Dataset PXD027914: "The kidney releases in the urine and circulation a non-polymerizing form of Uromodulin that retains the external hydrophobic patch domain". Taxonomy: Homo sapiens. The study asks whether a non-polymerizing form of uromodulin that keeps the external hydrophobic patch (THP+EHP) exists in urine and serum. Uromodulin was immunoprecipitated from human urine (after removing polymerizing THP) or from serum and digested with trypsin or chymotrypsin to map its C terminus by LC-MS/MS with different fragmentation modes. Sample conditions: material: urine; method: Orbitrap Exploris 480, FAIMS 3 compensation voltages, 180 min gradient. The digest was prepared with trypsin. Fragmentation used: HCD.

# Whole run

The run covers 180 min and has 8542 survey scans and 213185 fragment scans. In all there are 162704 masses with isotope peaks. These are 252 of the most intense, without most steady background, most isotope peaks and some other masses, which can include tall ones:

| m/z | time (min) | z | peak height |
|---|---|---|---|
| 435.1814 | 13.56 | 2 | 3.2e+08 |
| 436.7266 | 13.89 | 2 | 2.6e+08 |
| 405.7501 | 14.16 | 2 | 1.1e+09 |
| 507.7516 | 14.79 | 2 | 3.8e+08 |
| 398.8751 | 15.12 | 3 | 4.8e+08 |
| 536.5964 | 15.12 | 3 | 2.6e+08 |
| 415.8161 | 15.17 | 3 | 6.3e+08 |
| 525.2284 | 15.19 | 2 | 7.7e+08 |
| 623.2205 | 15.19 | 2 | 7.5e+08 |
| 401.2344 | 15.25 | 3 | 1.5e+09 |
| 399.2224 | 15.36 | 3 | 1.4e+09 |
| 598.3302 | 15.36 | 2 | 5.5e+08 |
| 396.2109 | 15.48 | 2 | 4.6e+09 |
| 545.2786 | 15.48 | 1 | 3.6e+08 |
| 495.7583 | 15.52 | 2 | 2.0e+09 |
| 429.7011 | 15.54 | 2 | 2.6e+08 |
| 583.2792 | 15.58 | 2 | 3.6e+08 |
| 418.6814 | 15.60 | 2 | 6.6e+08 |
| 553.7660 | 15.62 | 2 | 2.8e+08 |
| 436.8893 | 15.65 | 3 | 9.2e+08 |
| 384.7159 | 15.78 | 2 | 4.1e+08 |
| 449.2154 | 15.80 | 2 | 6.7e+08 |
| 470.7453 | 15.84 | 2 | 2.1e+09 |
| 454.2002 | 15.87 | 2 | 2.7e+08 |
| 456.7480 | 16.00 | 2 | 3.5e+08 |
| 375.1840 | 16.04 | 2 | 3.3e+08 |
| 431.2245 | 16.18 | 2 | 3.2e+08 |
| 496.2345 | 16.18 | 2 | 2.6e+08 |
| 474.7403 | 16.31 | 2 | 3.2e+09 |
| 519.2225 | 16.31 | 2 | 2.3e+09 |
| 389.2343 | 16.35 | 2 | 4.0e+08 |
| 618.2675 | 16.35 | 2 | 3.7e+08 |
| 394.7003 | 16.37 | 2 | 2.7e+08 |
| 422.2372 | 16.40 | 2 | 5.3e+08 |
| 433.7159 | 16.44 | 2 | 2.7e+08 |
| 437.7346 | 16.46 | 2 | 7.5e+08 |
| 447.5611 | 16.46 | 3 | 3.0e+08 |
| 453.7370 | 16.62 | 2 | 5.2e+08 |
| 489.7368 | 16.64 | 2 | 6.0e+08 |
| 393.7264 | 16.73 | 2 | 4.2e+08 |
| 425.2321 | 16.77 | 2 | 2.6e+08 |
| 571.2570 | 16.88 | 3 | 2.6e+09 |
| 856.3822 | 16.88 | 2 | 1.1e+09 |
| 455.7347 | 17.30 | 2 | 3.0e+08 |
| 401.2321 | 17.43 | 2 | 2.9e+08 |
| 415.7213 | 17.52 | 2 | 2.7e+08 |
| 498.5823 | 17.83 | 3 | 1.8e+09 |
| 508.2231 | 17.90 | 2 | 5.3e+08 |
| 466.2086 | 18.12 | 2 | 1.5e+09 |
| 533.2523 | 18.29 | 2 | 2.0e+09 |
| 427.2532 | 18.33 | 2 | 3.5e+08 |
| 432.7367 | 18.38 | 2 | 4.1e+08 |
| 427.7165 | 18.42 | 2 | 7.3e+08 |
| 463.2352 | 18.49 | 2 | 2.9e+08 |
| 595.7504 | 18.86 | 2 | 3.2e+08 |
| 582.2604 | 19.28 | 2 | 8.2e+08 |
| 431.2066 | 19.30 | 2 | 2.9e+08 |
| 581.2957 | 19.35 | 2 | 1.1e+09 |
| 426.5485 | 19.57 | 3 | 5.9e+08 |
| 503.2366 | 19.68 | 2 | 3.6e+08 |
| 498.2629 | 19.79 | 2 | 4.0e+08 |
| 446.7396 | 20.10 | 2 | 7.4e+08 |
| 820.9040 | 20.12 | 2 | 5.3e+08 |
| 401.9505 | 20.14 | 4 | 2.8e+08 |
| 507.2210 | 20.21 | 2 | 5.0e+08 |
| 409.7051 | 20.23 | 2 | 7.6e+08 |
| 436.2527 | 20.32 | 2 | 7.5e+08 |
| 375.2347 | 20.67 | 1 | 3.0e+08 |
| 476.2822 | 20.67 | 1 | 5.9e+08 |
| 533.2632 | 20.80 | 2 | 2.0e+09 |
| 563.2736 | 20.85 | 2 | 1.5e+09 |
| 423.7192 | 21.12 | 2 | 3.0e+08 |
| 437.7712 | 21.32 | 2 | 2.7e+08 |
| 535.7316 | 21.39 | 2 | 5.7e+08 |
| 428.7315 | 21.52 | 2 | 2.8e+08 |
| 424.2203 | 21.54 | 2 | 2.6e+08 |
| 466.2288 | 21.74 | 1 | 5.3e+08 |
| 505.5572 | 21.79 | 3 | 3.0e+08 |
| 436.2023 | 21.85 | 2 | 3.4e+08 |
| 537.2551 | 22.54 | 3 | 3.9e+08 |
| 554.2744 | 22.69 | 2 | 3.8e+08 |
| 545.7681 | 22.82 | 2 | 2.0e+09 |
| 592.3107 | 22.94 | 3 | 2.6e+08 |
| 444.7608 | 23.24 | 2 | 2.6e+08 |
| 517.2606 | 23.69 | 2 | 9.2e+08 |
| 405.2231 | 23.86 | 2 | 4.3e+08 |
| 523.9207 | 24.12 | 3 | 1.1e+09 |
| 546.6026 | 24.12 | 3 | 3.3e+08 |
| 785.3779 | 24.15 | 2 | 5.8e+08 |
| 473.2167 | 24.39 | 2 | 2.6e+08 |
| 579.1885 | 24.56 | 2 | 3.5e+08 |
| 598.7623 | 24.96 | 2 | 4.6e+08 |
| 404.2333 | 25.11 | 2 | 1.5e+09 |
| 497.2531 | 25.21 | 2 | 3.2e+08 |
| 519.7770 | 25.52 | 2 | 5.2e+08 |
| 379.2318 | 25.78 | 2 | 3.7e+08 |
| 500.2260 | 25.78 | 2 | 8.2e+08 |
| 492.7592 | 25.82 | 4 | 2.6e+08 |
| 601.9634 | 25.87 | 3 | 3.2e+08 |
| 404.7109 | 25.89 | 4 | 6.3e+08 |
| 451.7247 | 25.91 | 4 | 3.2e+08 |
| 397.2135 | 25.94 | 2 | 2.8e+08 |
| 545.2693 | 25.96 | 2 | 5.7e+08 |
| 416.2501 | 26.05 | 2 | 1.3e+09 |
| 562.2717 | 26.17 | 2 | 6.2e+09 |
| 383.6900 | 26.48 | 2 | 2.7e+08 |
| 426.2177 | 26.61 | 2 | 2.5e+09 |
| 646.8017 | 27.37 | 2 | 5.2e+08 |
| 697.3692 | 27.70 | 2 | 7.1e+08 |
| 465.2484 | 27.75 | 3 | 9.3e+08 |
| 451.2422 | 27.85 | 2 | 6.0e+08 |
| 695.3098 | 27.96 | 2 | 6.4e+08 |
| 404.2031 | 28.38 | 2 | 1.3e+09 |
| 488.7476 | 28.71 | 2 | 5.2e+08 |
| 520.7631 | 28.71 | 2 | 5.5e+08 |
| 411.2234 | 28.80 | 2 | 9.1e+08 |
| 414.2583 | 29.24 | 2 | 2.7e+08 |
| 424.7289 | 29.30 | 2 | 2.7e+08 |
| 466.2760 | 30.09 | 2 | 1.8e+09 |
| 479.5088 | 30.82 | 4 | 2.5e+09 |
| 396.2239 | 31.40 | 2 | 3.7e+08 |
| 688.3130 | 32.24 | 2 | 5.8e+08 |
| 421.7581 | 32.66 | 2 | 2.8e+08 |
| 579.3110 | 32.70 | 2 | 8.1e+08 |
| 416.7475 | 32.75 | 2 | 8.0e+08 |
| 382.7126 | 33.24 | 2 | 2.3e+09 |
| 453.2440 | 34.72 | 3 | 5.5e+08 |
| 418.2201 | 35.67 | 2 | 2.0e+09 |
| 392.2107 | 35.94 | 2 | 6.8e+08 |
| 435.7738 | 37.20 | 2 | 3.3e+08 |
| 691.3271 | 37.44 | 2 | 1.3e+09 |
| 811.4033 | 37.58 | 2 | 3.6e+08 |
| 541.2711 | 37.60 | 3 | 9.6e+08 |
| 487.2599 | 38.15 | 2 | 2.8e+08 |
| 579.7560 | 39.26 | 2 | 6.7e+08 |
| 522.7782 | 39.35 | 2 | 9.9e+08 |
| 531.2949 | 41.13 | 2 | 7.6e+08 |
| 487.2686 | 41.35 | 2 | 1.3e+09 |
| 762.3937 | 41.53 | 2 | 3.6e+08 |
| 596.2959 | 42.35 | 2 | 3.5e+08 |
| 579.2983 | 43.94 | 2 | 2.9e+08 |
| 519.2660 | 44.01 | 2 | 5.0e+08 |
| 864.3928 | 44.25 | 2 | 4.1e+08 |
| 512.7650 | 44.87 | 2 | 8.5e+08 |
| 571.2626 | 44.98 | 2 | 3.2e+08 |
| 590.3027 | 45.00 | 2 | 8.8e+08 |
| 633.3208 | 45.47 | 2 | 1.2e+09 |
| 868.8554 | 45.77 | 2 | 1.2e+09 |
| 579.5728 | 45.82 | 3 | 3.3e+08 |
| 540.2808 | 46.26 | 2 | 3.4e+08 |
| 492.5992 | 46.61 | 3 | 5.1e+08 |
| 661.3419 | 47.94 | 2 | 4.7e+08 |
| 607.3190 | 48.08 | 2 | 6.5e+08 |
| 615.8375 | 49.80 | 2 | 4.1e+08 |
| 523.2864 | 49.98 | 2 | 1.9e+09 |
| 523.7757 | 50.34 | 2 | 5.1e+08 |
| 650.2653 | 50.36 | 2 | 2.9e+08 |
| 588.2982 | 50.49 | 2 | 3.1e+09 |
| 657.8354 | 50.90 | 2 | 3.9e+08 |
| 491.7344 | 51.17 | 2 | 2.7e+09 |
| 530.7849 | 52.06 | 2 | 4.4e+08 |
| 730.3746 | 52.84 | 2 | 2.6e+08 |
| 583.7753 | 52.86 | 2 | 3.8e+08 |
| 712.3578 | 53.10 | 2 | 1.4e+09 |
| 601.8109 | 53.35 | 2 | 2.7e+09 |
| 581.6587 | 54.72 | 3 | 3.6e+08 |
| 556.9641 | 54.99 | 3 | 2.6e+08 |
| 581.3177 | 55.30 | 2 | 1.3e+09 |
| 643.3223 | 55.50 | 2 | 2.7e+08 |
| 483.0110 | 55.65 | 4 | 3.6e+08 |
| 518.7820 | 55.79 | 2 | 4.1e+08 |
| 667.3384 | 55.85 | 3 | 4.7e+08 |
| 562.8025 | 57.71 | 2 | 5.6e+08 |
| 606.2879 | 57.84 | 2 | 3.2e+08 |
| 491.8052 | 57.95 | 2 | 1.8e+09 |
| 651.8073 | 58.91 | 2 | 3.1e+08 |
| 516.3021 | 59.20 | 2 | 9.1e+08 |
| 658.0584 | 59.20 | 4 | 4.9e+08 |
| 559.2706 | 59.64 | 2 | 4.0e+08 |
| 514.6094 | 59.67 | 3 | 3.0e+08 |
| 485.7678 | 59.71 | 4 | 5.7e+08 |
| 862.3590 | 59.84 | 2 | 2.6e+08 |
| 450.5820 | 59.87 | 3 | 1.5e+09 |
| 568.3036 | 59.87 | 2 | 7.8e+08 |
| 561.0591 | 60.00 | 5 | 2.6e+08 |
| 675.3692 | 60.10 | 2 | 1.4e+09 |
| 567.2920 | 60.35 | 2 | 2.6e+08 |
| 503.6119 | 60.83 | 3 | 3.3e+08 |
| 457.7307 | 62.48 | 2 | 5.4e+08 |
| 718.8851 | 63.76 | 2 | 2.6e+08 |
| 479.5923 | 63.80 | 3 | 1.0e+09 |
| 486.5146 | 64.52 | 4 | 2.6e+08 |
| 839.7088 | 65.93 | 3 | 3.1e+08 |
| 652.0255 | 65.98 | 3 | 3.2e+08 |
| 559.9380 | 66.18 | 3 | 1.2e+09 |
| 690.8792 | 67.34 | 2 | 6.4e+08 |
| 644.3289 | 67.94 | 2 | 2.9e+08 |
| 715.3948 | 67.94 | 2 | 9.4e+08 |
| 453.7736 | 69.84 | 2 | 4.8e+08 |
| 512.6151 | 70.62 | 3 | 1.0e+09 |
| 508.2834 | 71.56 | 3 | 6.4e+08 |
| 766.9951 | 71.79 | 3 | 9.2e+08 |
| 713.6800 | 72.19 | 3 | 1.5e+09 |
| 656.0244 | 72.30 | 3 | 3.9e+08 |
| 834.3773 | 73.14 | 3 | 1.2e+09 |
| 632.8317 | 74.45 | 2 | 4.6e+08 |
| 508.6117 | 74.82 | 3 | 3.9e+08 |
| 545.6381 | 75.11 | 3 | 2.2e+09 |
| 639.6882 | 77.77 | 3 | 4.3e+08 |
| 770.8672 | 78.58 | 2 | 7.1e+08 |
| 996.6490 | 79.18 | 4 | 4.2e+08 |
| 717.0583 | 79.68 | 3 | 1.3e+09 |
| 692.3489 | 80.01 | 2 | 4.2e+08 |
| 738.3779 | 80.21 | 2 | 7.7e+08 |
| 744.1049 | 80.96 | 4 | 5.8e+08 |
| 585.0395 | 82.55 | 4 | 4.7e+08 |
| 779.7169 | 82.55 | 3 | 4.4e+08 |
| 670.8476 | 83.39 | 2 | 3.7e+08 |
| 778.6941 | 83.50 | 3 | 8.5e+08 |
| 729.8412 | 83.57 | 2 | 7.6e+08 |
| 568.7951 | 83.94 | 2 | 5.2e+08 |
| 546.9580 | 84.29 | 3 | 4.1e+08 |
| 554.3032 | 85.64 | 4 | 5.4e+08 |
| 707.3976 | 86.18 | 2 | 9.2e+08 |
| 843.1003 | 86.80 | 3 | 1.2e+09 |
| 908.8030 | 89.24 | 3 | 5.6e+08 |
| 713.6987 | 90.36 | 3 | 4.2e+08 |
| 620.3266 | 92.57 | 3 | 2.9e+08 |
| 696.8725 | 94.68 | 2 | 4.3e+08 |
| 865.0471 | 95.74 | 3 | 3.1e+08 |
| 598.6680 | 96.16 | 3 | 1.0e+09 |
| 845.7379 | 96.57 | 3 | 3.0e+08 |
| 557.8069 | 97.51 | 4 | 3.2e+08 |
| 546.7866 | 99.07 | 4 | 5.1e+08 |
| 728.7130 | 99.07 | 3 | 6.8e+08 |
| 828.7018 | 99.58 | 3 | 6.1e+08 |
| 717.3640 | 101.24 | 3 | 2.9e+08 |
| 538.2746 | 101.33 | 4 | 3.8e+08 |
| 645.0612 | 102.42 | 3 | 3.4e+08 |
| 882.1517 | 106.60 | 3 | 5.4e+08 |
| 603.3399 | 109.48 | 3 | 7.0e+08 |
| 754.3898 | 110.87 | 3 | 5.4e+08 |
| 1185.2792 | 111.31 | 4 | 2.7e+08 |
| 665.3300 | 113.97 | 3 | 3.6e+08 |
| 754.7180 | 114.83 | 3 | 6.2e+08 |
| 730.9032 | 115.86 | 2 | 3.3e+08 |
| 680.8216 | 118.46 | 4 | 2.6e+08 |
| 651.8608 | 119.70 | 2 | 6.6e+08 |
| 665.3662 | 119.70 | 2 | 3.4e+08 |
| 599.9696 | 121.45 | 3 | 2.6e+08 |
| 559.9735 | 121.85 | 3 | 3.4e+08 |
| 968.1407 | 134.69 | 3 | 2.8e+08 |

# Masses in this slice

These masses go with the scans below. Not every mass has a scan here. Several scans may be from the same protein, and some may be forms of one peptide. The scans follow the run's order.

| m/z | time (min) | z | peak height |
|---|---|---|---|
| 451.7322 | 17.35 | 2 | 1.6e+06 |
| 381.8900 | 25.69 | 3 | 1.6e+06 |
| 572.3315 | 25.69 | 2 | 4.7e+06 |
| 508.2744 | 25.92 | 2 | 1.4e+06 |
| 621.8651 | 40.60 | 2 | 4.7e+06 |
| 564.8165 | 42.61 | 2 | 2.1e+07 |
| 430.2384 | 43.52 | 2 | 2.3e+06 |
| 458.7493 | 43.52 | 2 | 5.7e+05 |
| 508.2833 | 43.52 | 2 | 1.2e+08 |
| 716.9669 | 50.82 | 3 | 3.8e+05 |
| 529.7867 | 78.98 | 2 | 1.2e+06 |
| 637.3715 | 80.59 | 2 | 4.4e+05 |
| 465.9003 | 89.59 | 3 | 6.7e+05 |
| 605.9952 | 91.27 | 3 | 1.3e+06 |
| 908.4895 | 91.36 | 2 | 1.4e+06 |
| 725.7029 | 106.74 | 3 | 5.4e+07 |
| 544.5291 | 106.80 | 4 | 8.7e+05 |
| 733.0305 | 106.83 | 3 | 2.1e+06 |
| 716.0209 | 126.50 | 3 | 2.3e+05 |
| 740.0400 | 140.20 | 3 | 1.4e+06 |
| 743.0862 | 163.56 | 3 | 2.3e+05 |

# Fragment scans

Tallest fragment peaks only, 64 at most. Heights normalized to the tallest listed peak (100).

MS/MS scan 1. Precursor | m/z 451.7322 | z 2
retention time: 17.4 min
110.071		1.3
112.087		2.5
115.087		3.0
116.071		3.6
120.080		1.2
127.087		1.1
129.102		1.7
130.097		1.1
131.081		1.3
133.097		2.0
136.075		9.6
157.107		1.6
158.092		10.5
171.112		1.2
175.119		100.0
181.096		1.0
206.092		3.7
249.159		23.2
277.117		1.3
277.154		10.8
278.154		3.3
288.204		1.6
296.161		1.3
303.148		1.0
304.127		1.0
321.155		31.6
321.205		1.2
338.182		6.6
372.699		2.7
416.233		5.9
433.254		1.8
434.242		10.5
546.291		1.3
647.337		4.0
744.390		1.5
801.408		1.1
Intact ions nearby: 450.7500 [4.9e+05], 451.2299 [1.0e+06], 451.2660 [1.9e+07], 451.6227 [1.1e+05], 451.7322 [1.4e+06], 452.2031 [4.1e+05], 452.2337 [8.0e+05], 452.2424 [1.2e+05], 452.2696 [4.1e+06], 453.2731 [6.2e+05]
Fragment assignments:
ion	m/z
y1+	175.119
y2+	288.204
y4+	546.291
y5+	647.337
y6+	744.390
y6++	372.699
y7+	801.408
y1-H2O+	157.107
y1-NH3+	158.092
a2+	131.081
R-NH3 immonium	112.087
Plausible peptides:
1. TGPTEEIR | high, 99%
Source protein: Napsin-A (NAPSA, O96009)

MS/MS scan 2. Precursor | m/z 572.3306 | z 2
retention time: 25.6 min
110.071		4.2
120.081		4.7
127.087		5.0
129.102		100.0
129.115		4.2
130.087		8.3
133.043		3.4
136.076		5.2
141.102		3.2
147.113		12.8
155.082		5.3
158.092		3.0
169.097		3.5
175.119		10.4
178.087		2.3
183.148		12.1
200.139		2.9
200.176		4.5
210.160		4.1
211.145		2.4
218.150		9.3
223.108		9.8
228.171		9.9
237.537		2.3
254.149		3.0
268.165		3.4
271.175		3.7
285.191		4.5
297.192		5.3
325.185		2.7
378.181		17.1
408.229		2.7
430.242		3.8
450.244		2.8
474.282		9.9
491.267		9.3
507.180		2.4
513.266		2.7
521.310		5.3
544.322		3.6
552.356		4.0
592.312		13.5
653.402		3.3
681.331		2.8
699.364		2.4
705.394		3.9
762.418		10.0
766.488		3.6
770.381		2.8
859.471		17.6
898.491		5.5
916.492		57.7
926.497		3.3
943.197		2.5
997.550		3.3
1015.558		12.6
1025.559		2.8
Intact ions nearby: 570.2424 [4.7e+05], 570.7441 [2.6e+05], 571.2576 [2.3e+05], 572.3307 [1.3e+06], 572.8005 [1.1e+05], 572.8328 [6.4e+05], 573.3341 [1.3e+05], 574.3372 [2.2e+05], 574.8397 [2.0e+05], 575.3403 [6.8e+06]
Fragment assignments:
ion	m/z
y1+	147.113
y2+	218.150
y3+	378.181
y4+	491.267
y5+	592.312
y6+	705.394
y7+	762.418
y8+	859.471
y8++	430.242
y9+	916.492
y10+	1015.558
b2+	228.171
b3+	285.191
b6+	552.356
b7+	653.402
b8+	766.488
b10+	997.550
y1-H2O+	129.102
y1-NH3+	130.087
y2-H2O+	200.139
y9-H2O+	898.491
y9-NH3++	450.244
b2-H2O+	210.160
b2-NH3+	211.145
b3-NH3+	268.165
a2+	200.176
int. GP-CO	127.087
int. GP	155.082
int. VGP	254.149
int. GPGL	325.185
C(cam) immonium	133.043
Plausible peptides:
1. KVGPGLTLC[+57.0215]AK | high, 99%
Source protein: Napsin-A (NAPSA, O96009)

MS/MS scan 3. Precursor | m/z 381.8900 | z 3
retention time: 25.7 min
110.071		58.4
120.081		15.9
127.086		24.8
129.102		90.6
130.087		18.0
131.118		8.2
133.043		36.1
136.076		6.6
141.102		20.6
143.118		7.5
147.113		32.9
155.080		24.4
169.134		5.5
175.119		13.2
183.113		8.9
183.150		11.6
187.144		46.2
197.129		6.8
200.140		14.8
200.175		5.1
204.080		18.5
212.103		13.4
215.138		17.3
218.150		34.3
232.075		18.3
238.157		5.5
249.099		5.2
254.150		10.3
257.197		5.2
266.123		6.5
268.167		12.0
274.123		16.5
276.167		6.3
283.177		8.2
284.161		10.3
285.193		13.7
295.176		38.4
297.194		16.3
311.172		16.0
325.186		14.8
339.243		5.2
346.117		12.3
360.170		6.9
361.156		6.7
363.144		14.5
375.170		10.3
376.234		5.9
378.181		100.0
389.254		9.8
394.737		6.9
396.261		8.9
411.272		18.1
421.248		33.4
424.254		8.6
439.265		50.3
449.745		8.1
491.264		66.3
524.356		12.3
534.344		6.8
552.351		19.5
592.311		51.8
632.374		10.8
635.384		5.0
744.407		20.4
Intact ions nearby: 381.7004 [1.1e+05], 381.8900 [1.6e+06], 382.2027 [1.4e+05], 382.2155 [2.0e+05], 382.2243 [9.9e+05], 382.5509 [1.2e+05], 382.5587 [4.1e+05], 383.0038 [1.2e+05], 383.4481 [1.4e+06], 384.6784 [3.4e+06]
The same neutral mass as scan 2, at another charge and at about the same time. The peaks in common include scan 2's b3+, b6+, y1+, y2+, y3+, y4+ and y5+.
Fragment assignments:
ion	m/z
y1+	147.113
y2+	218.150
y3+	378.181
y4+	491.264
y5+	592.311
b3+	285.193
b5+	439.265
b6+	552.351
y1-H2O+	129.102
y1-NH3+	130.087
y2-H2O+	200.140
y3-H2O+	360.170
y3-NH3+	361.156
y7-H2O+	744.407
y9-H2O++	449.745
b3-NH3+	268.167
b4-NH3++	183.113
b6-H2O+	534.344
b7-H2O+	635.384
a2+	200.175
a3+	257.197
a5+	411.272
a6+	524.356
int. GP-CO	127.086
int. GP	155.080
int. LT-CO	187.144
int. LT-H2O	197.129
int. C[+57.0215]A-CO	204.080
int. GPG	212.103
int. LT	215.138
int. C[+57.0215]A	232.075
int. VGP	254.150
int. LC[+57.0215]	274.123
int. VGPG	311.172
int. GPGL	325.186
int. TLC[+57.0215]	375.170
C(cam) immonium	133.043
Plausible peptides:
1. KVGPGLTLC[+57.0215]AK | high, 99%
Source protein: Napsin-A (NAPSA, O96009)

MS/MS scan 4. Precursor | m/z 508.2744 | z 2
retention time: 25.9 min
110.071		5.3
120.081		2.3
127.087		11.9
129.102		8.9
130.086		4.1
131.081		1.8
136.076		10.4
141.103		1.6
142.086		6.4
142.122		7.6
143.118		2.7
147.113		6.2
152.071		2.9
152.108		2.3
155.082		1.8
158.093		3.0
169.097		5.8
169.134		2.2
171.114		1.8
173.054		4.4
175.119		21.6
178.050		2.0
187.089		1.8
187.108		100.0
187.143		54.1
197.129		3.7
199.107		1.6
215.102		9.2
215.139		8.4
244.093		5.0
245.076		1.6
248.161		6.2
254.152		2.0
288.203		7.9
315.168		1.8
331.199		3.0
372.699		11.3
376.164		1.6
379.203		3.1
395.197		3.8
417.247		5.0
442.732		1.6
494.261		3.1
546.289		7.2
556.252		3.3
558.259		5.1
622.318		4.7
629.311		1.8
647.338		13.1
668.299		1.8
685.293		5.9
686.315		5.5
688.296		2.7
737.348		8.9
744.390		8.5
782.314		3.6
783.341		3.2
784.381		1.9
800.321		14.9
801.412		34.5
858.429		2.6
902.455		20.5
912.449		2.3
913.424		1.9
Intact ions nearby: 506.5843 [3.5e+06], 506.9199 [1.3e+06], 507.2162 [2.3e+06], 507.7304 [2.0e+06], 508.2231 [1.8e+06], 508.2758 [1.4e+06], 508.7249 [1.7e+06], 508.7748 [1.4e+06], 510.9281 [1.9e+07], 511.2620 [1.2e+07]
Compared with scan 1, this peptide measures about 113.08 Da heavier. Recurring here: that scan's y1+, y2+, y4+, y5+, y6+, y6++ and y7+.
Fragment assignments:
ion	m/z
y1+	175.119
y2+	288.203
y3+	417.247
y4+	546.289
y5+	647.338
y6+	744.390
y6++	372.699
y7+	801.412
y8+	902.455
b2+	215.139
y1-NH3+	158.093
y5-H2O++	315.168
y7-NH3+	784.381
y8-H2O++	442.732
b2-H2O+	197.129
b3-H2O+	254.152
a2+	187.143
int. GP-CO	127.087
int. GP	155.082
int. PT-CO	171.114
int. PT	199.107
Plausible peptides:
1. ITGPTEEIR | high, 99%
Source protein: Napsin-A (NAPSA, O96009)

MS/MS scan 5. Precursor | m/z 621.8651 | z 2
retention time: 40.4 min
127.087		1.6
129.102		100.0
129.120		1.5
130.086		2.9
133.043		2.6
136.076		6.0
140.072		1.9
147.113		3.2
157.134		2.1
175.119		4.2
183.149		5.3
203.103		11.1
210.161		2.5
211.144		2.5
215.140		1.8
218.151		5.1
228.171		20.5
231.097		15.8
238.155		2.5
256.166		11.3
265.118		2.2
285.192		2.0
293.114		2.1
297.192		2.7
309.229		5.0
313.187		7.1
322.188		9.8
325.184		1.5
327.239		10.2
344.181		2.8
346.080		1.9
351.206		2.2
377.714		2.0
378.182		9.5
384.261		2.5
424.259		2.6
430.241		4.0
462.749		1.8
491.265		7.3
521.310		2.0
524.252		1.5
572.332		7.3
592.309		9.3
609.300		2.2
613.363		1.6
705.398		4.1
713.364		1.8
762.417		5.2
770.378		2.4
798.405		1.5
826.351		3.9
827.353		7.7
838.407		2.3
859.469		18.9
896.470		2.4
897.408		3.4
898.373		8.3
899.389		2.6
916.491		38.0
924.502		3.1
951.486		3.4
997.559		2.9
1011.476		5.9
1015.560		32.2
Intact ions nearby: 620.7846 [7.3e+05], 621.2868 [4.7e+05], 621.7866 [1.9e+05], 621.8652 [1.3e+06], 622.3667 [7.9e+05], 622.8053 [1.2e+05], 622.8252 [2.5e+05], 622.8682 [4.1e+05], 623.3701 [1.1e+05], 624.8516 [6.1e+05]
Compared with scan 3, this peptide measures about 99.07 Da heavier. Recurring here: that scan's y1+, y2+, y3+, y4+ and y5+. Shifted by that mass: that scan's b3+ to 384.261 (b4+ here).
Fragment assignments:
ion	m/z
y1+	147.113
y2+	218.151
y3+	378.182
y4+	491.265
y5+	592.309
y6+	705.398
y7+	762.417
y8+	859.469
y8++	430.241
y9+	916.491
y10+	1015.560
y11++	572.332
b2+	228.171
b3+	327.239
b4+	384.261
y1-H2O+	129.102
y1-NH3+	130.086
y10-H2O+	997.559
b2-H2O+	210.161
b2-NH3+	211.144
b3-H2O+	309.229
b6-NH3+	521.310
int. LT	215.140
int. KVG	285.192
int. GPGL	325.184
C(cam) immonium	133.043
Plausible peptides:
1. VKVGPGLTLC[+57.0215]AK | high, 99%
Source protein: Napsin-A (NAPSA, O96009)

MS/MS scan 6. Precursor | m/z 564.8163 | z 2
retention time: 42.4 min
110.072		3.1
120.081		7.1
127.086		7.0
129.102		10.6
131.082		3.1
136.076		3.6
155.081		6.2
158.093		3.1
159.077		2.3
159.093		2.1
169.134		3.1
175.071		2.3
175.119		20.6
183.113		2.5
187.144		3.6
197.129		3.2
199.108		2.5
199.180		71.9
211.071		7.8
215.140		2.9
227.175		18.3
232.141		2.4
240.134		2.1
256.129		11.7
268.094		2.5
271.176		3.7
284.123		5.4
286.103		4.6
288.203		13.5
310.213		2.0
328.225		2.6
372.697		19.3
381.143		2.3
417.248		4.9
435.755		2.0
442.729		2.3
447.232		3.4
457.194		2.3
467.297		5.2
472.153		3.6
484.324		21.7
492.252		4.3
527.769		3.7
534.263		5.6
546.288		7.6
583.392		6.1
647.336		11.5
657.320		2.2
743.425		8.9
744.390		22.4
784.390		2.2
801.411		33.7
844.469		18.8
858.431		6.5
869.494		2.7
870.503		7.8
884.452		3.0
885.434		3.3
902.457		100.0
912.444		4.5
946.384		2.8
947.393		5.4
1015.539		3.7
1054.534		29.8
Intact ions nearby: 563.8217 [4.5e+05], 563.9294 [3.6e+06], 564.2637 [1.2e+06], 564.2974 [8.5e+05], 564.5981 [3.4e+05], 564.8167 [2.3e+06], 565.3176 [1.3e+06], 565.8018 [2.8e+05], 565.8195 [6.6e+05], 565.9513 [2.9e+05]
Relative to scan 4, this peptide measures about 113.08 Da heavier. Recurring here: that scan's y2+, y3+, y4+, y5+, y6+, y6++, y7+ and y8+. Moved by the same mass: scan 4's b2+ to 328.225 (b3+ here).
Fragment assignments:
ion	m/z
y1+	175.119
y2+	288.203
y3+	417.248
y4+	546.288
y5+	647.336
y6+	744.390
y6++	372.697
y7+	801.411
y8+	902.457
y9+	1015.539
b2+	227.175
b3+	328.225
y1-NH3+	158.093
y2-NH3+	271.176
y7-NH3+	784.390
y8-H2O+	884.452
y8-NH3+	885.434
y8-H2O++	442.729
b3-H2O+	310.213
a2+	199.180
int. GP-CO	127.086
int. TG-CO	131.082
int. GP	155.081
int. TG	159.077
int. IT-CO	187.144
int. IT-H2O	197.129
int. PT	199.108
int. IT	215.140
int. TGP	256.129
int. PTEE	457.194
Plausible peptides:
1. LITGPTEEIR | high, 99%
Source protein: Napsin-A (NAPSA, O96009)

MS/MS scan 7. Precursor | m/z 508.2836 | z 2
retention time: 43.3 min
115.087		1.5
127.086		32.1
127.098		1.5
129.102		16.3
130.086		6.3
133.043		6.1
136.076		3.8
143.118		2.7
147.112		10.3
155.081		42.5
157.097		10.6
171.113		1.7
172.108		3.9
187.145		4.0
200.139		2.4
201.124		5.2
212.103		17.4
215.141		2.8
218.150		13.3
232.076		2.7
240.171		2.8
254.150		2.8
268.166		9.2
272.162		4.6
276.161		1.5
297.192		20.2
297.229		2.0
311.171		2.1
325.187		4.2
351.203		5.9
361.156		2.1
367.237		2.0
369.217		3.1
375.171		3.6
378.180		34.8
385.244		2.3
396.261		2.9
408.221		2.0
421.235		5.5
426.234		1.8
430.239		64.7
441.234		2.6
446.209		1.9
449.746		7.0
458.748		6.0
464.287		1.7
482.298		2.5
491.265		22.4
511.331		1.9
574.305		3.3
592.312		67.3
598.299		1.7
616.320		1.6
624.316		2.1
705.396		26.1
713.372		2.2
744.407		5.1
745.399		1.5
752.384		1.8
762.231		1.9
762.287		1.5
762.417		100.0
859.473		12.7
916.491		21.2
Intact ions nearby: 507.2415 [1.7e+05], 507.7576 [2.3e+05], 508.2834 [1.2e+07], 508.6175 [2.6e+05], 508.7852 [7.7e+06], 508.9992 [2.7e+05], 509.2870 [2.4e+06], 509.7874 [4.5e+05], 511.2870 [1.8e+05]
Against scan 2, the neutral mass is about 128.09 Da lighter. Shared peaks include scan 2's y3+, y4+, y5+, y6+, y7+, y8+, y8++ and y9+. Shifted by that mass: scan 2's b3+ to 157.097 (b2+ here).
Fragment assignments:
ion	m/z
y1+	147.112
y2+	218.150
y3+	378.180
y4+	491.265
y5+	592.312
y6+	705.396
y7+	762.417
y8+	859.473
y8++	430.239
y9+	916.491
y9++	458.748
b2+	157.097
b3+	254.150
b4+	311.171
y1-NH3+	130.086
y2-H2O+	200.139
y2-NH3+	201.124
y3-NH3+	361.156
y5-H2O+	574.305
y7-H2O+	744.407
y8-H2O++	421.235
y9-H2O++	449.746
a2+	129.102
int. GP-CO	127.086
int. GL-CO	143.118
int. GP	155.081
int. GL	171.113
int. LT-CO	187.145
int. GPG	212.103
int. LT	215.141
int. C[+57.0215]A	232.076
int. PGL	268.166
int. GLT	272.162
int. GPGL	325.187
int. TLC[+57.0215]	375.171
int. GLTL	385.244
int. TLC[+57.0215]A	446.209
int. PGLTL	482.298
C(cam) immonium	133.043
Plausible peptides:
1. VGPGLTLC[+57.0215]AK | high, 99%
Source protein: Napsin-A (NAPSA, O96009)

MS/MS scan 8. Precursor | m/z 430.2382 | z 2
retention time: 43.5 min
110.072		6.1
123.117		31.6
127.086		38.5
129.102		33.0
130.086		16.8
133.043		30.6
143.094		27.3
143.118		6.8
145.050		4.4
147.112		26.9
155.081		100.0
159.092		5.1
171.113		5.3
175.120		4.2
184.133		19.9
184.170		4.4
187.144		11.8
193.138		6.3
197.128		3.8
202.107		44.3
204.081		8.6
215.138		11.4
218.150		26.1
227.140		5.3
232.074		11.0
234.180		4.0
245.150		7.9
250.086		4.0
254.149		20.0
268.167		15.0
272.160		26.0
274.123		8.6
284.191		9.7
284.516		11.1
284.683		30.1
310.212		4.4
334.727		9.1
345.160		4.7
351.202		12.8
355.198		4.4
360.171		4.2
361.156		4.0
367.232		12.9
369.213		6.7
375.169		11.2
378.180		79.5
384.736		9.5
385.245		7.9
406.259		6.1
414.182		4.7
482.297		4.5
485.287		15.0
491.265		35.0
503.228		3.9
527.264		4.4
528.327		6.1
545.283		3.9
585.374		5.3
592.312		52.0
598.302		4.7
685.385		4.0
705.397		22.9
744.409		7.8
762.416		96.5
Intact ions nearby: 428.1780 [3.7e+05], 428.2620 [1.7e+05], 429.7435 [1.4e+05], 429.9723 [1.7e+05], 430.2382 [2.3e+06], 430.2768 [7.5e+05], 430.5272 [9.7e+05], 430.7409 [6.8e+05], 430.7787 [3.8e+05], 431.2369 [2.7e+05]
Relative to scan 7, the neutral mass is about 156.09 Da lighter. The two peak together, so the shorter may have broken off the longer in the ion source. Recurring here: scan 7's y1+, y2+, y3+, y4+, y5+, y6+ and y7+. Moved by the same mass: scan 7's b4+ to 155.081 (b2+ here).
Fragment assignments:
ion	m/z
y1+	147.112
y2+	218.150
y3+	378.180
y4+	491.265
y5+	592.312
y6+	705.397
y7+	762.416
b2+	155.081
b3+	268.167
b4+	369.213
b5+	482.297
y1-H2O+	129.102
y1-NH3+	130.086
y3-H2O+	360.171
y3-NH3+	361.156
y7-H2O+	744.409
b4-H2O+	351.202
a2+	127.086
int. GL-CO	143.118
int. GL	171.113
int. LT-CO	187.144
int. LT-H2O	197.128
int. C[+57.0215]A-CO	204.081
int. LT	215.138
int. C[+57.0215]A	232.074
int. GLT-H2O	254.149
int. GLT	272.160
int. LC[+57.0215]	274.123
int. LC[+57.0215]A	345.160
int. TLC[+57.0215]	375.169
int. GLTL	385.245
C(cam) immonium	133.043
Plausible peptides:
1. PGLTLC[+57.0215]AK | high, 99%
Source protein: Napsin-A (NAPSA, O96009)

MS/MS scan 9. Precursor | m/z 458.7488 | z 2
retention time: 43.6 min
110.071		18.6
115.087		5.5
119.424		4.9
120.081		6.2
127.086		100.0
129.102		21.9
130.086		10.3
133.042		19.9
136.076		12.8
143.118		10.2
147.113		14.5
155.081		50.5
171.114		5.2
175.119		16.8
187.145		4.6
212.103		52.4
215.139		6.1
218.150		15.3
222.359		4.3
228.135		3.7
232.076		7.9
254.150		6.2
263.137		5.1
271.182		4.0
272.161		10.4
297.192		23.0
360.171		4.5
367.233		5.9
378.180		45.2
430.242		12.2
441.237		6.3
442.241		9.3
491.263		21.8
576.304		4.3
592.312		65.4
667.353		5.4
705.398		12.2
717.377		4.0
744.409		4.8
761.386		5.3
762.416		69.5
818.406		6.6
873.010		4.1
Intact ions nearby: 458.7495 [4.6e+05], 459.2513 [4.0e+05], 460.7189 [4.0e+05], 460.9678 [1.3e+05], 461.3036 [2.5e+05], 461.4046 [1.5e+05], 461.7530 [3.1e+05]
Relative to scan 8, the neutral mass is about 57.02 Da heavier. The two peak together, so the shorter may have broken off the longer in the ion source. Recurring here: that scan's y1+, y2+, y3+, y4+, y5+, y6+ and y7+. Moved by the same mass: scan 8's b2+ to 212.103 (b3+ here).
Fragment assignments:
ion	m/z
y1+	147.113
y2+	218.150
y3+	378.180
y4+	491.263
y5+	592.312
y6+	705.398
y7+	762.416
y8++	430.242
b2+	155.081
b3+	212.103
y1-H2O+	129.102
y1-NH3+	130.086
y3-H2O+	360.171
y7-H2O+	744.409
a2+	127.086
int. GL-CO	143.118
int. GL	171.114
int. LT-CO	187.145
int. LT	215.139
int. C[+57.0215]A	232.076
int. GLT-H2O	254.150
int. GLT	272.161
C(cam) immonium	133.042
Plausible peptides:
1. GPGLTLC[+57.0215]AK | high, 99%
Source protein: Napsin-A (NAPSA, O96009)

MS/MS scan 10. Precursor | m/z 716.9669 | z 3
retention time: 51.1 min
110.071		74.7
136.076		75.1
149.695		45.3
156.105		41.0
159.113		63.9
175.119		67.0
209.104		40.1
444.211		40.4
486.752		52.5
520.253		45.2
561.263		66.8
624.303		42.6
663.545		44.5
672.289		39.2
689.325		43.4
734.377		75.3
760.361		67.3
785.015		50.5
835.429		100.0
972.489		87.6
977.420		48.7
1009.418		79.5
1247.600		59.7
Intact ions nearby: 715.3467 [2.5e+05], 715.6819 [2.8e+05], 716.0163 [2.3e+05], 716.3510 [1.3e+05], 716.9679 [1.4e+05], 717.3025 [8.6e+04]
Fragment assignments:
ion	m/z
y1+	175.119
y5+	561.263
y6+	689.325
y7+	760.361
y9+	977.420
b7+	1009.418
y6-NH3+	672.289
Y immonium	136.076
Plausible peptides:
1. YRQEWMDYGC[+57.0215]AQEAEGR | fairly high, 90%
Source protein: Plexin domain-containing protein 1 (PLXDC1, Q8IUK5)

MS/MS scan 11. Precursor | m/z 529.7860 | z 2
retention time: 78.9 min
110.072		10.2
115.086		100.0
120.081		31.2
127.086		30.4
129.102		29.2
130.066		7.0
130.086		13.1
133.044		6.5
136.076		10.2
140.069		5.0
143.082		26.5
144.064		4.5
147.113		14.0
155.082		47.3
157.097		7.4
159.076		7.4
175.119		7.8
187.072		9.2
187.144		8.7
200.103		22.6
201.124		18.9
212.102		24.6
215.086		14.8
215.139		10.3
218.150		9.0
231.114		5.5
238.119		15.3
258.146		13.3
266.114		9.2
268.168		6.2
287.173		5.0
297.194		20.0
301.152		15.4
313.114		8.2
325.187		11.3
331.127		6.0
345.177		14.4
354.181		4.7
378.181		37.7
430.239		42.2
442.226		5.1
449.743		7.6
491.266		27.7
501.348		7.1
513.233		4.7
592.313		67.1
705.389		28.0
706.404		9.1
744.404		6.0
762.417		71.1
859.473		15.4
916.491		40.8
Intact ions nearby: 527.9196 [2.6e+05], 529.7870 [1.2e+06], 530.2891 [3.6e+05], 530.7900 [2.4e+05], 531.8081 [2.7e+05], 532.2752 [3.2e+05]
Against scan 7, the neutral mass is about 43.00 Da heavier. The peaks in common include that scan's y3+, y4+, y5+, y6+, y7+, y8+, y8++ and y9+. Shifted by that mass: scan 7's b2+ to 200.103, b4+ to 354.181.
Fragment assignments:
ion	m/z
y1+	147.113
y2+	218.150
y3+	378.181
y4+	491.266
y5+	592.313
y6+	705.389
y7+	762.417
y8+	859.473
y8++	430.239
y9+	916.491
b1+	143.082
b2+	200.103
b4+	354.181
y1-H2O+	129.102
y1-NH3+	130.086
y2-NH3+	201.124
y7-H2O+	744.404
y9-H2O++	449.743
a1+	115.086
int. GP-CO	127.086
int. GP	155.082
int. LT-CO	187.144
int. GPG	212.102
int. LT	215.139
int. PGL	268.168
int. GPGL	325.187
C(cam) immonium	133.044
Plausible peptides:
1. [+43.0058]-VGPGLTLC[+57.0215]AK | fairly high, 90%
Source protein: Napsin-A (NAPSA, O96009)

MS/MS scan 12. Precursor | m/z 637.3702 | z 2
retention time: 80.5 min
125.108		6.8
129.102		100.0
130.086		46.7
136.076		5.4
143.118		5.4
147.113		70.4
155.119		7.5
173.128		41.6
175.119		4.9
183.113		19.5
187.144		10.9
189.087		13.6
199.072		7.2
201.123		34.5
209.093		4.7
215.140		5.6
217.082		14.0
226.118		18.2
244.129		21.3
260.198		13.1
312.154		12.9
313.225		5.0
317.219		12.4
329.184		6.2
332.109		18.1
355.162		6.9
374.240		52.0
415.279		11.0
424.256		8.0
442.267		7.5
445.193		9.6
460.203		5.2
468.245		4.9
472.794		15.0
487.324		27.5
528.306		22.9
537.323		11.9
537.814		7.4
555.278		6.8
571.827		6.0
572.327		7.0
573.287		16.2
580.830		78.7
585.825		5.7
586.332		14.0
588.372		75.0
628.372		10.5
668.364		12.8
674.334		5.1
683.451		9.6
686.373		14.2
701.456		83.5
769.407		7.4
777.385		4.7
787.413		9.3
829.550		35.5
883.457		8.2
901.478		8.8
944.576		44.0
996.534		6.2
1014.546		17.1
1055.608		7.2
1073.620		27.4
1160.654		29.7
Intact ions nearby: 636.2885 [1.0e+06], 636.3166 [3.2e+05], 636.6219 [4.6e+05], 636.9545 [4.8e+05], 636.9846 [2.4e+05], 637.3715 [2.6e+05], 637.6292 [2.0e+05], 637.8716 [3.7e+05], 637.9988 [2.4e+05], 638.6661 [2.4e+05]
Fragment assignments:
ion	m/z
y1+	147.113
y2+	260.198
y3+	317.219
y4+	374.240
y5+	487.324
y6+	588.372
y7+	701.456
y8+	829.550
y8++	415.279
y9+	944.576
y9++	472.794
y10+	1073.620
y11+	1160.654
y11++	580.830
b2+	201.123
b4+	445.193
b5+	573.287
b6+	686.373
b7+	787.413
b10+	1014.546
y1-H2O+	129.102
y1-NH3+	130.086
y7-H2O+	683.451
y10-H2O+	1055.608
y10-H2O++	528.306
y11-H2O++	571.827
b2-H2O+	183.113
b3-H2O+	312.154
b5-H2O+	555.278
b6-H2O+	668.364
b7-H2O+	769.407
b10-H2O+	996.534
a2+	173.128
prec-H2O++	628.372
int. LT-CO	187.144
int. SE-CO	189.087
int. SE-H2O	199.072
int. LT	215.140
int. SE	217.082
int. DK	244.129
int. TIGG	329.184
int. SED	332.109
int. SEDK	460.203
y11-H2O++ M+1	572.327
Plausible peptides:
1. LSEDKLTIGGIK | high, 99%
Source protein: Napsin-A (NAPSA, O96009)

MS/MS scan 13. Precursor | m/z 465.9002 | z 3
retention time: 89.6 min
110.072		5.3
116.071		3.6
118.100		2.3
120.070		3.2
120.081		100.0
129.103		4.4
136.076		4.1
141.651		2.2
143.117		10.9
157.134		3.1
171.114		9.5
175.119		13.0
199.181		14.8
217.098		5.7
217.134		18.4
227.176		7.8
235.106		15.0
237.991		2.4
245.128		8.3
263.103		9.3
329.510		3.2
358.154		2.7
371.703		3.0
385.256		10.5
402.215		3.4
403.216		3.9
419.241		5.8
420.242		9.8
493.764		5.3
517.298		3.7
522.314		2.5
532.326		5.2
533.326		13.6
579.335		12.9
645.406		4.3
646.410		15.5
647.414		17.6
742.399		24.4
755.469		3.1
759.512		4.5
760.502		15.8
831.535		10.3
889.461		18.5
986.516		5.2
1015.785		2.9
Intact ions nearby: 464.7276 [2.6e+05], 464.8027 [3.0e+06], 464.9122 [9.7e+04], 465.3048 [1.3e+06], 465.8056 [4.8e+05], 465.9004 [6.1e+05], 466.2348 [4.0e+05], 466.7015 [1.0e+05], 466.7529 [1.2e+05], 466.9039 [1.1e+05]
Fragment assignments:
ion	m/z
y1+	175.119
y3+	385.256
y4+	522.314
y5+	579.335
y6+	742.399
y6++	371.703
y7+	889.461
y8+	986.516
y8++	493.764
y8+++	329.510
b2+	263.103
a2+	235.106
int. FP-CO	217.134
int. FP	245.128
int. YGH	358.154
H immonium	110.072
F immonium	120.081
Y immonium	136.076
Plausible peptides:
1. FDFPFYGHPLR | high, 99%
Source protein: Plexin domain-containing protein 1 (PLXDC1, Q8IUK5)

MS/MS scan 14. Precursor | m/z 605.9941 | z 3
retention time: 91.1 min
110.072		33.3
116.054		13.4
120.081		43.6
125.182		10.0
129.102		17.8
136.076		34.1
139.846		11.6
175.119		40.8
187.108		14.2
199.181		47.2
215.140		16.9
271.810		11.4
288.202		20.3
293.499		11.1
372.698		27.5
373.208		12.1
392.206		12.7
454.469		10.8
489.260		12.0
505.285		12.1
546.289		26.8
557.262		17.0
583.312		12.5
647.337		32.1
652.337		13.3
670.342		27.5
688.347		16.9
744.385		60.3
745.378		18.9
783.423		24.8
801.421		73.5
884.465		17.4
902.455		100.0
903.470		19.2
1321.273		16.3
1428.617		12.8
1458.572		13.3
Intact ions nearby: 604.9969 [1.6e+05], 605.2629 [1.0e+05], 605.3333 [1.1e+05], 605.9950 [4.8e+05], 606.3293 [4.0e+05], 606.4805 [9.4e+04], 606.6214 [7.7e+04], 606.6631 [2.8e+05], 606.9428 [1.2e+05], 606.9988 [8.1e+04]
Compared with scan 6, the neutral mass is about 687.34 Da heavier. The peaks in common include scan 6's y1+, y2+, y4+, y5+, y6+, y6++ and y8+.
Fragment assignments:
ion	m/z
y1+	175.119
y2+	288.202
y4+	546.289
y5+	647.337
y6+	744.385
y6++	372.698
y8+	902.455
b7+	688.347
b8+	801.421
y7-H2O++	392.206
b6-H2O+	583.312
b7-H2O+	670.342
b8-H2O+	783.423
a2+	199.181
int. IT	215.140
Plausible peptides:
1. ILDTGTSLITGPTEEIR | high, 99%
Source protein: Napsin-A (NAPSA, O96009)

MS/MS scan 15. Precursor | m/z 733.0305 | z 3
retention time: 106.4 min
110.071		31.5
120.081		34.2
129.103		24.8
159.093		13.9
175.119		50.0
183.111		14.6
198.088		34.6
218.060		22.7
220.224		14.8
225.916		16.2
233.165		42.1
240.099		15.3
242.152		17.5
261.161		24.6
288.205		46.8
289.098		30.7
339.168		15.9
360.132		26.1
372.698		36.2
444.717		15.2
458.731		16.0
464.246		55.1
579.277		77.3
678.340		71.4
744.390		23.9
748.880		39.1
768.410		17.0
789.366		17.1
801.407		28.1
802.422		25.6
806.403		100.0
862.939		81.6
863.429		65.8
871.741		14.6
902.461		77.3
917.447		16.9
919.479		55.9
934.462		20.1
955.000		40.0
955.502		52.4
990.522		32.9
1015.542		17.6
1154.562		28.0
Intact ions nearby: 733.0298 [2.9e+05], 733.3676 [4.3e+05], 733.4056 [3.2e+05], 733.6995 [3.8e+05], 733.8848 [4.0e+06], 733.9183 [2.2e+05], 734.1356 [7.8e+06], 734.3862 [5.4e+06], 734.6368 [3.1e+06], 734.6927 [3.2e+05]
Relative to scan 14, this peptide measures about 381.11 Da heavier. Recurring here: scan 14's y1+, y2+, y6+, y6++ and y8+.
Fragment assignments:
ion	m/z
y1+	175.119
y2+	288.205
y6+	744.390
y6++	372.698
y7+	801.407
y8+	902.461
y9+	1015.542
y15++	806.403
y16++	862.939
y17++	919.479
y18++	955.000
y19++	990.522
b2+	218.060
b3+	289.098
b4+	360.132
y18++ M+1	955.502
Plausible peptides:
1. GC[+57.0215]AAILDTGTSLITGPTEEIR, carrying a sodium ion in place of a proton (+21.982 Da) at an undetermined site | fairly high, 90%
Source protein: Napsin-A (NAPSA, O96009)

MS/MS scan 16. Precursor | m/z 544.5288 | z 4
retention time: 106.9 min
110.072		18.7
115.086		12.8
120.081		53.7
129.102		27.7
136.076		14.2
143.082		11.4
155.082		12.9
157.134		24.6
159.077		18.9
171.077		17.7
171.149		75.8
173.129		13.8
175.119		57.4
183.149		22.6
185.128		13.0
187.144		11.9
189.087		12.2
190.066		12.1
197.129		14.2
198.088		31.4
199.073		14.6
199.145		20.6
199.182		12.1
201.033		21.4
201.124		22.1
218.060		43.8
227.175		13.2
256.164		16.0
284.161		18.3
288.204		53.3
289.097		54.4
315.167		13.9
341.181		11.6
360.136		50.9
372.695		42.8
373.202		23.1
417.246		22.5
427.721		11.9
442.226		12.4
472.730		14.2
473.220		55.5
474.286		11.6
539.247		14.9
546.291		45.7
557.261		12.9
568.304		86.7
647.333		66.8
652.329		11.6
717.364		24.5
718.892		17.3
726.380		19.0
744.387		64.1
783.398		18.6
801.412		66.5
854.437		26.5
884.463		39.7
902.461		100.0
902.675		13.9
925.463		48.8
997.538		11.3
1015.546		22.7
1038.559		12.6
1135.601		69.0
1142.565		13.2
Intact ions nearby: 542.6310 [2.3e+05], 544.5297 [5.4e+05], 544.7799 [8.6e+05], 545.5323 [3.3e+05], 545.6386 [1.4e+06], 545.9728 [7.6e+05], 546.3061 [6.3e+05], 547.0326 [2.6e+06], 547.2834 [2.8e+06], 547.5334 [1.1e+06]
Relative to scan 15, this peptide measures about 21.98 Da lighter. Shared peaks include scan 15's b4+, y1+, y2+, y6+, y6++, y7+, y8+ and y9+.
Fragment assignments:
ion	m/z
y1+	175.119
y2+	288.204
y3+	417.246
y4+	546.291
y5+	647.333
y6+	744.387
y6++	372.695
y7+	801.412
y8+	902.461
y9+	1015.546
b2+	218.060
b3+	289.097
b4+	360.136
b5+	473.220
y5-H2O++	315.167
y6-H2O+	726.380
y7-H2O+	783.398
y9-H2O+	997.538
b12-H2O+	1142.565
a2+	190.066
int. AA-CO	115.086
int. AA	143.082
int. GP	155.082
int. AI-CO	157.134
int. TG	159.077
int. TS-H2O	171.077
int. SL-CO	173.129
int. AI	185.128
int. TS	189.087
int. IL-CO	199.182
int. SL	201.124
int. IL	227.175
int. AAI	256.164
Plausible peptides:
1. GC[+57.0215]AAILDTGTSLITGPTEEIR | high, 99%
Source protein: Napsin-A (NAPSA, O96009)

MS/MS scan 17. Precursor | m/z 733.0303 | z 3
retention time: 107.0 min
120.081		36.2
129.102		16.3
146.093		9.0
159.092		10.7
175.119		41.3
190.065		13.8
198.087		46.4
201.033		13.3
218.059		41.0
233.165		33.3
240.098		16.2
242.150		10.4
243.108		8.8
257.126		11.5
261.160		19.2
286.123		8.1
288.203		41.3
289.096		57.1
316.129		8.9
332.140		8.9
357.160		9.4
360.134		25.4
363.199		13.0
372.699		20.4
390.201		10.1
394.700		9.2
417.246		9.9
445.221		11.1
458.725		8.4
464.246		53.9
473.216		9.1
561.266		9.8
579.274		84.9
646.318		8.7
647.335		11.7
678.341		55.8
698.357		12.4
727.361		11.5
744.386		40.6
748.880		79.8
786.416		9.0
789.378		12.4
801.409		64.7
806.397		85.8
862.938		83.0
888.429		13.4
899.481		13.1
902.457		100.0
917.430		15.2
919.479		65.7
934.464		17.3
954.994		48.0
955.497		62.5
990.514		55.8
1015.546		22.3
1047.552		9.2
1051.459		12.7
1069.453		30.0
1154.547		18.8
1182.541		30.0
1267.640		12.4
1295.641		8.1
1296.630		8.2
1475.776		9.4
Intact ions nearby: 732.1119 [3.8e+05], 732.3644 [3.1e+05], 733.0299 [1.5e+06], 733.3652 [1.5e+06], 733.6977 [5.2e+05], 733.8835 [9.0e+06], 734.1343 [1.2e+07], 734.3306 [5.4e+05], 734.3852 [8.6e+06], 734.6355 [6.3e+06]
Same neutral mass and time as scan 15, whose y7+, y8+, y9+, y15++, y16++, y17++, y18++ and y19++ are here too. So this is probably the same peptide, though this scan can't settle it alone.
Fragment assignments: no ion series assigned
Plausible peptides: unknown

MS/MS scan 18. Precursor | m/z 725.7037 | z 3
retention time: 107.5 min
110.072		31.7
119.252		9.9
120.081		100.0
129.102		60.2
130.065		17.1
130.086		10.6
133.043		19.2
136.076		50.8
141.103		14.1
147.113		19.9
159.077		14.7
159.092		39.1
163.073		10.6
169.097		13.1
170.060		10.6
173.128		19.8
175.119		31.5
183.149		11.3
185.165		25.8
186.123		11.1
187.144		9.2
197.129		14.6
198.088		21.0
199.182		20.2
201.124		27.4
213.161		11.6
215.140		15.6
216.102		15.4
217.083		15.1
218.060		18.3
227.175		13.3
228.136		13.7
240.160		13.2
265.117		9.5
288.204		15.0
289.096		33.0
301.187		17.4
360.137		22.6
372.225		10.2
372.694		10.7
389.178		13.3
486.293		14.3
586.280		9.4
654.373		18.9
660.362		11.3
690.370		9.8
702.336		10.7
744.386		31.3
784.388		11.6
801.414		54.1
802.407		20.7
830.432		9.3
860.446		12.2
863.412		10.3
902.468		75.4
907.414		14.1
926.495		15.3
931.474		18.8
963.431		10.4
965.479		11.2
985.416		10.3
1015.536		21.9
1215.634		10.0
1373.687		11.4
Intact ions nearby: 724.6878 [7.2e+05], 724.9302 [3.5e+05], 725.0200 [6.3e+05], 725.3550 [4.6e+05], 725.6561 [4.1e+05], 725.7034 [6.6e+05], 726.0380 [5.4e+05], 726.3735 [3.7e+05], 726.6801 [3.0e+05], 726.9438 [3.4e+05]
The same neutral mass as scan 16, at another charge. The peaks in common include that scan's b4+, y1+, y2+, y6+, y6++, y7+, y8+ and y9+.
Fragment assignments:
ion	m/z
y1+	175.119
y2+	288.204
y6+	744.386
y6++	372.694
y7+	801.414
y8+	902.468
y9+	1015.536
y11+	1215.634
b2+	218.060
b3+	289.096
b4+	360.137
y7-NH3+	784.388
C(cam) immonium	133.043
Plausible peptides:
1. GC[+57.0215]AAILDTGTSLITGPTEEIR | high, 99%
Source protein: Napsin-A (NAPSA, O96009)

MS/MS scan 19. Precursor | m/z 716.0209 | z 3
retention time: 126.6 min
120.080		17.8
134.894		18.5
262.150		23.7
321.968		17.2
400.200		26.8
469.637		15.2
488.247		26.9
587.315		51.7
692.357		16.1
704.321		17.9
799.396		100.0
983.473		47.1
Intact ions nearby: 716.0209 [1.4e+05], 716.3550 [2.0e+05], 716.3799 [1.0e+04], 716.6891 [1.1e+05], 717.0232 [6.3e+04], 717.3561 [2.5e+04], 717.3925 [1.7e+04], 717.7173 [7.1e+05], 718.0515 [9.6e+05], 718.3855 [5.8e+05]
Fragment assignments:
ion	m/z
y2+	262.150
y4+	488.247
y5+	587.315
y7+	799.396
y7++	400.200
y9+	983.473
F immonium	120.080
Plausible peptides:
1. TGLSDAFMILNPSPDVPESR | fairly high, 90%
Source protein: Plexin domain-containing protein 1 (PLXDC1, Q8IUK5)

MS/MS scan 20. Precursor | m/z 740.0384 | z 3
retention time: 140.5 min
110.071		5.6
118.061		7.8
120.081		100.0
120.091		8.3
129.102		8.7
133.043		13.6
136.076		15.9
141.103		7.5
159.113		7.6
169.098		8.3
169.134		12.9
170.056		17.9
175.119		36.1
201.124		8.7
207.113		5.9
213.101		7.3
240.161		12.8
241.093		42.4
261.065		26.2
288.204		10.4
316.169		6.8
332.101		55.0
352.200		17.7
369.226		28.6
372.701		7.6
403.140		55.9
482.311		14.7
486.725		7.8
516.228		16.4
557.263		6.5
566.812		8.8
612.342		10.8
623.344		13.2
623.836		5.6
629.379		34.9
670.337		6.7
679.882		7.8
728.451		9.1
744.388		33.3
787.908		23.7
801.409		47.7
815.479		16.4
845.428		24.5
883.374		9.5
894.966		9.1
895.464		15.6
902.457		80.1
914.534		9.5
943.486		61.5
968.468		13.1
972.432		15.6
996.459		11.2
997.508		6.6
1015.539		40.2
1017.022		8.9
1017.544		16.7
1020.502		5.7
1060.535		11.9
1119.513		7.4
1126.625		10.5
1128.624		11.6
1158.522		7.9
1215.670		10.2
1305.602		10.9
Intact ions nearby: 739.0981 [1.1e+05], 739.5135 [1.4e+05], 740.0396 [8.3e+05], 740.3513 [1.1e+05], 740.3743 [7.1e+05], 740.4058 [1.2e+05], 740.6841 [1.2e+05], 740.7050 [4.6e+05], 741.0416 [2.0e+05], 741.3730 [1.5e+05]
Relative to scan 18, the neutral mass is about 43.00 Da heavier. Shared peaks include that scan's y1+, y2+, y6+, y6++, y7+, y8+ and y9+. Moved by the same mass: scan 18's b2+ to 261.065, b3+ to 332.101, b4+ to 403.140.
Fragment assignments:
ion	m/z
y1+	175.119
y2+	288.204
y6+	744.388
y6++	372.701
y7+	801.409
y8+	902.457
y9+	1015.539
y10+	1128.624
b2+	261.065
b3+	332.101
b4+	403.140
b5+	516.228
C(cam) immonium	133.043
Plausible peptides:
1. [+43.0058]-GC[+57.0215]AAILDTGTSLITGPTEEIR | fairly high, 90%
Source protein: Napsin-A (NAPSA, O96009)

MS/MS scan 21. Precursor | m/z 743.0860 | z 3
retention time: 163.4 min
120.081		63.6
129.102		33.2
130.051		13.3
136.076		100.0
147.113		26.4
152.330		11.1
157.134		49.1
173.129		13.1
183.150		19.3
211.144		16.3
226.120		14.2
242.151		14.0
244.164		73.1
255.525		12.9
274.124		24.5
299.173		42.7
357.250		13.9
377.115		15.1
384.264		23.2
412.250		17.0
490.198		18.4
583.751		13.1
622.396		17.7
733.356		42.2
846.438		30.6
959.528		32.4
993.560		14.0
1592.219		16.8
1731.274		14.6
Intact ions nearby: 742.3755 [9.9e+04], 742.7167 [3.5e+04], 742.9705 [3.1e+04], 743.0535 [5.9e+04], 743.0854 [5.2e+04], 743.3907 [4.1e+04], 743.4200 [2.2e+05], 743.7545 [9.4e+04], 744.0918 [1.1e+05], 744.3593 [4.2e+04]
Fragment assignments:
ion	m/z
y1+	147.113
y2+	244.164
y3+	357.250
y6+	733.356
y7+	846.438
y8+	959.528
y18++	993.560
b3+	242.151
b4+	299.173
b5+	412.250
b7+	622.396
y1-H2O+	129.102
a2+	157.134
a5+	384.264
int. IP-CO	183.150
int. IP	211.144
int. LC[+57.0215]	274.124
int. C[+57.0215]SE	377.115
int. LC[+57.0215]SE	490.198
Y immonium	136.076
Plausible peptides:
1. AIGGIPLLAGEYIILC[+57.0215]SEIPK | high, 99%
Source protein: Napsin-A (NAPSA, O96009)

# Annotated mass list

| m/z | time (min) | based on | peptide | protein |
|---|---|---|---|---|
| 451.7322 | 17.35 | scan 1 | TGPTEEIR | NAPSA |
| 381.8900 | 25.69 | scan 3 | KVGPGLTLC[+57.0215]AK | NAPSA |
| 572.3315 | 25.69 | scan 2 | KVGPGLTLC[+57.0215]AK | NAPSA |
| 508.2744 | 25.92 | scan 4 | ITGPTEEIR | NAPSA |
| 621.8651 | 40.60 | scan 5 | VKVGPGLTLC[+57.0215]AK | NAPSA |
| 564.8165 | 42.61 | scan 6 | LITGPTEEIR | NAPSA |
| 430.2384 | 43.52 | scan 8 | PGLTLC[+57.0215]AK | NAPSA |
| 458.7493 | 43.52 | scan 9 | GPGLTLC[+57.0215]AK | NAPSA |
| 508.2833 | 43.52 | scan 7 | VGPGLTLC[+57.0215]AK | NAPSA |
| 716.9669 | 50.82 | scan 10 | YRQEWMDYGC[+57.0215]AQEAEGR | PLXDC1 |
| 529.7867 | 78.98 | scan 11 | [+43.0058]-VGPGLTLC[+57.0215]AK | NAPSA |
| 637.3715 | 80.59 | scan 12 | LSEDKLTIGGIK | NAPSA |
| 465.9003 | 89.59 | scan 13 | FDFPFYGHPLR | PLXDC1 |
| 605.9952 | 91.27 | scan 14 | ILDTGTSLITGPTEEIR | NAPSA |
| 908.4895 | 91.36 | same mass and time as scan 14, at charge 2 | ILDTGTSLITGPTEEIR | NAPSA |
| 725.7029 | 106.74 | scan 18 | GC[+57.0215]AAILDTGTSLITGPTEEIR | NAPSA |
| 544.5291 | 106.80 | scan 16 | GC[+57.0215]AAILDTGTSLITGPTEEIR | NAPSA |
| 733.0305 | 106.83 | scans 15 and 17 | GC[+57.0215]AAILDTGTSLITGPTEEIR with a sodium ion in place of a proton (+21.982 Da) (unlocalised) | NAPSA |
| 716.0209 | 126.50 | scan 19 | TGLSDAFMILNPSPDVPESR | PLXDC1 |
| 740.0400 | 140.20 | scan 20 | [+43.0058]-GC[+57.0215]AAILDTGTSLITGPTEEIR | NAPSA |
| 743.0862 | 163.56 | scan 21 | AIGGIPLLAGEYIILC[+57.0215]SEIPK | NAPSA |

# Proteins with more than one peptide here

- Scans 1, 2, 3, 4, 5, 6, 7, 8, 9, 11, 12, 14, 15, 16, 18, 20 and 21: 12 peptides of Napsin-A (NAPSA, O96009). These scans cover residues 150-161, 265-297 and 302-322 of its 420 residues.
- Scans 10, 13 and 19: 3 peptides of Plexin domain-containing protein 1 (PLXDC1, Q8IUK5). These scans cover residues 139-149, 254-273 and 338-354 of its 500 residues.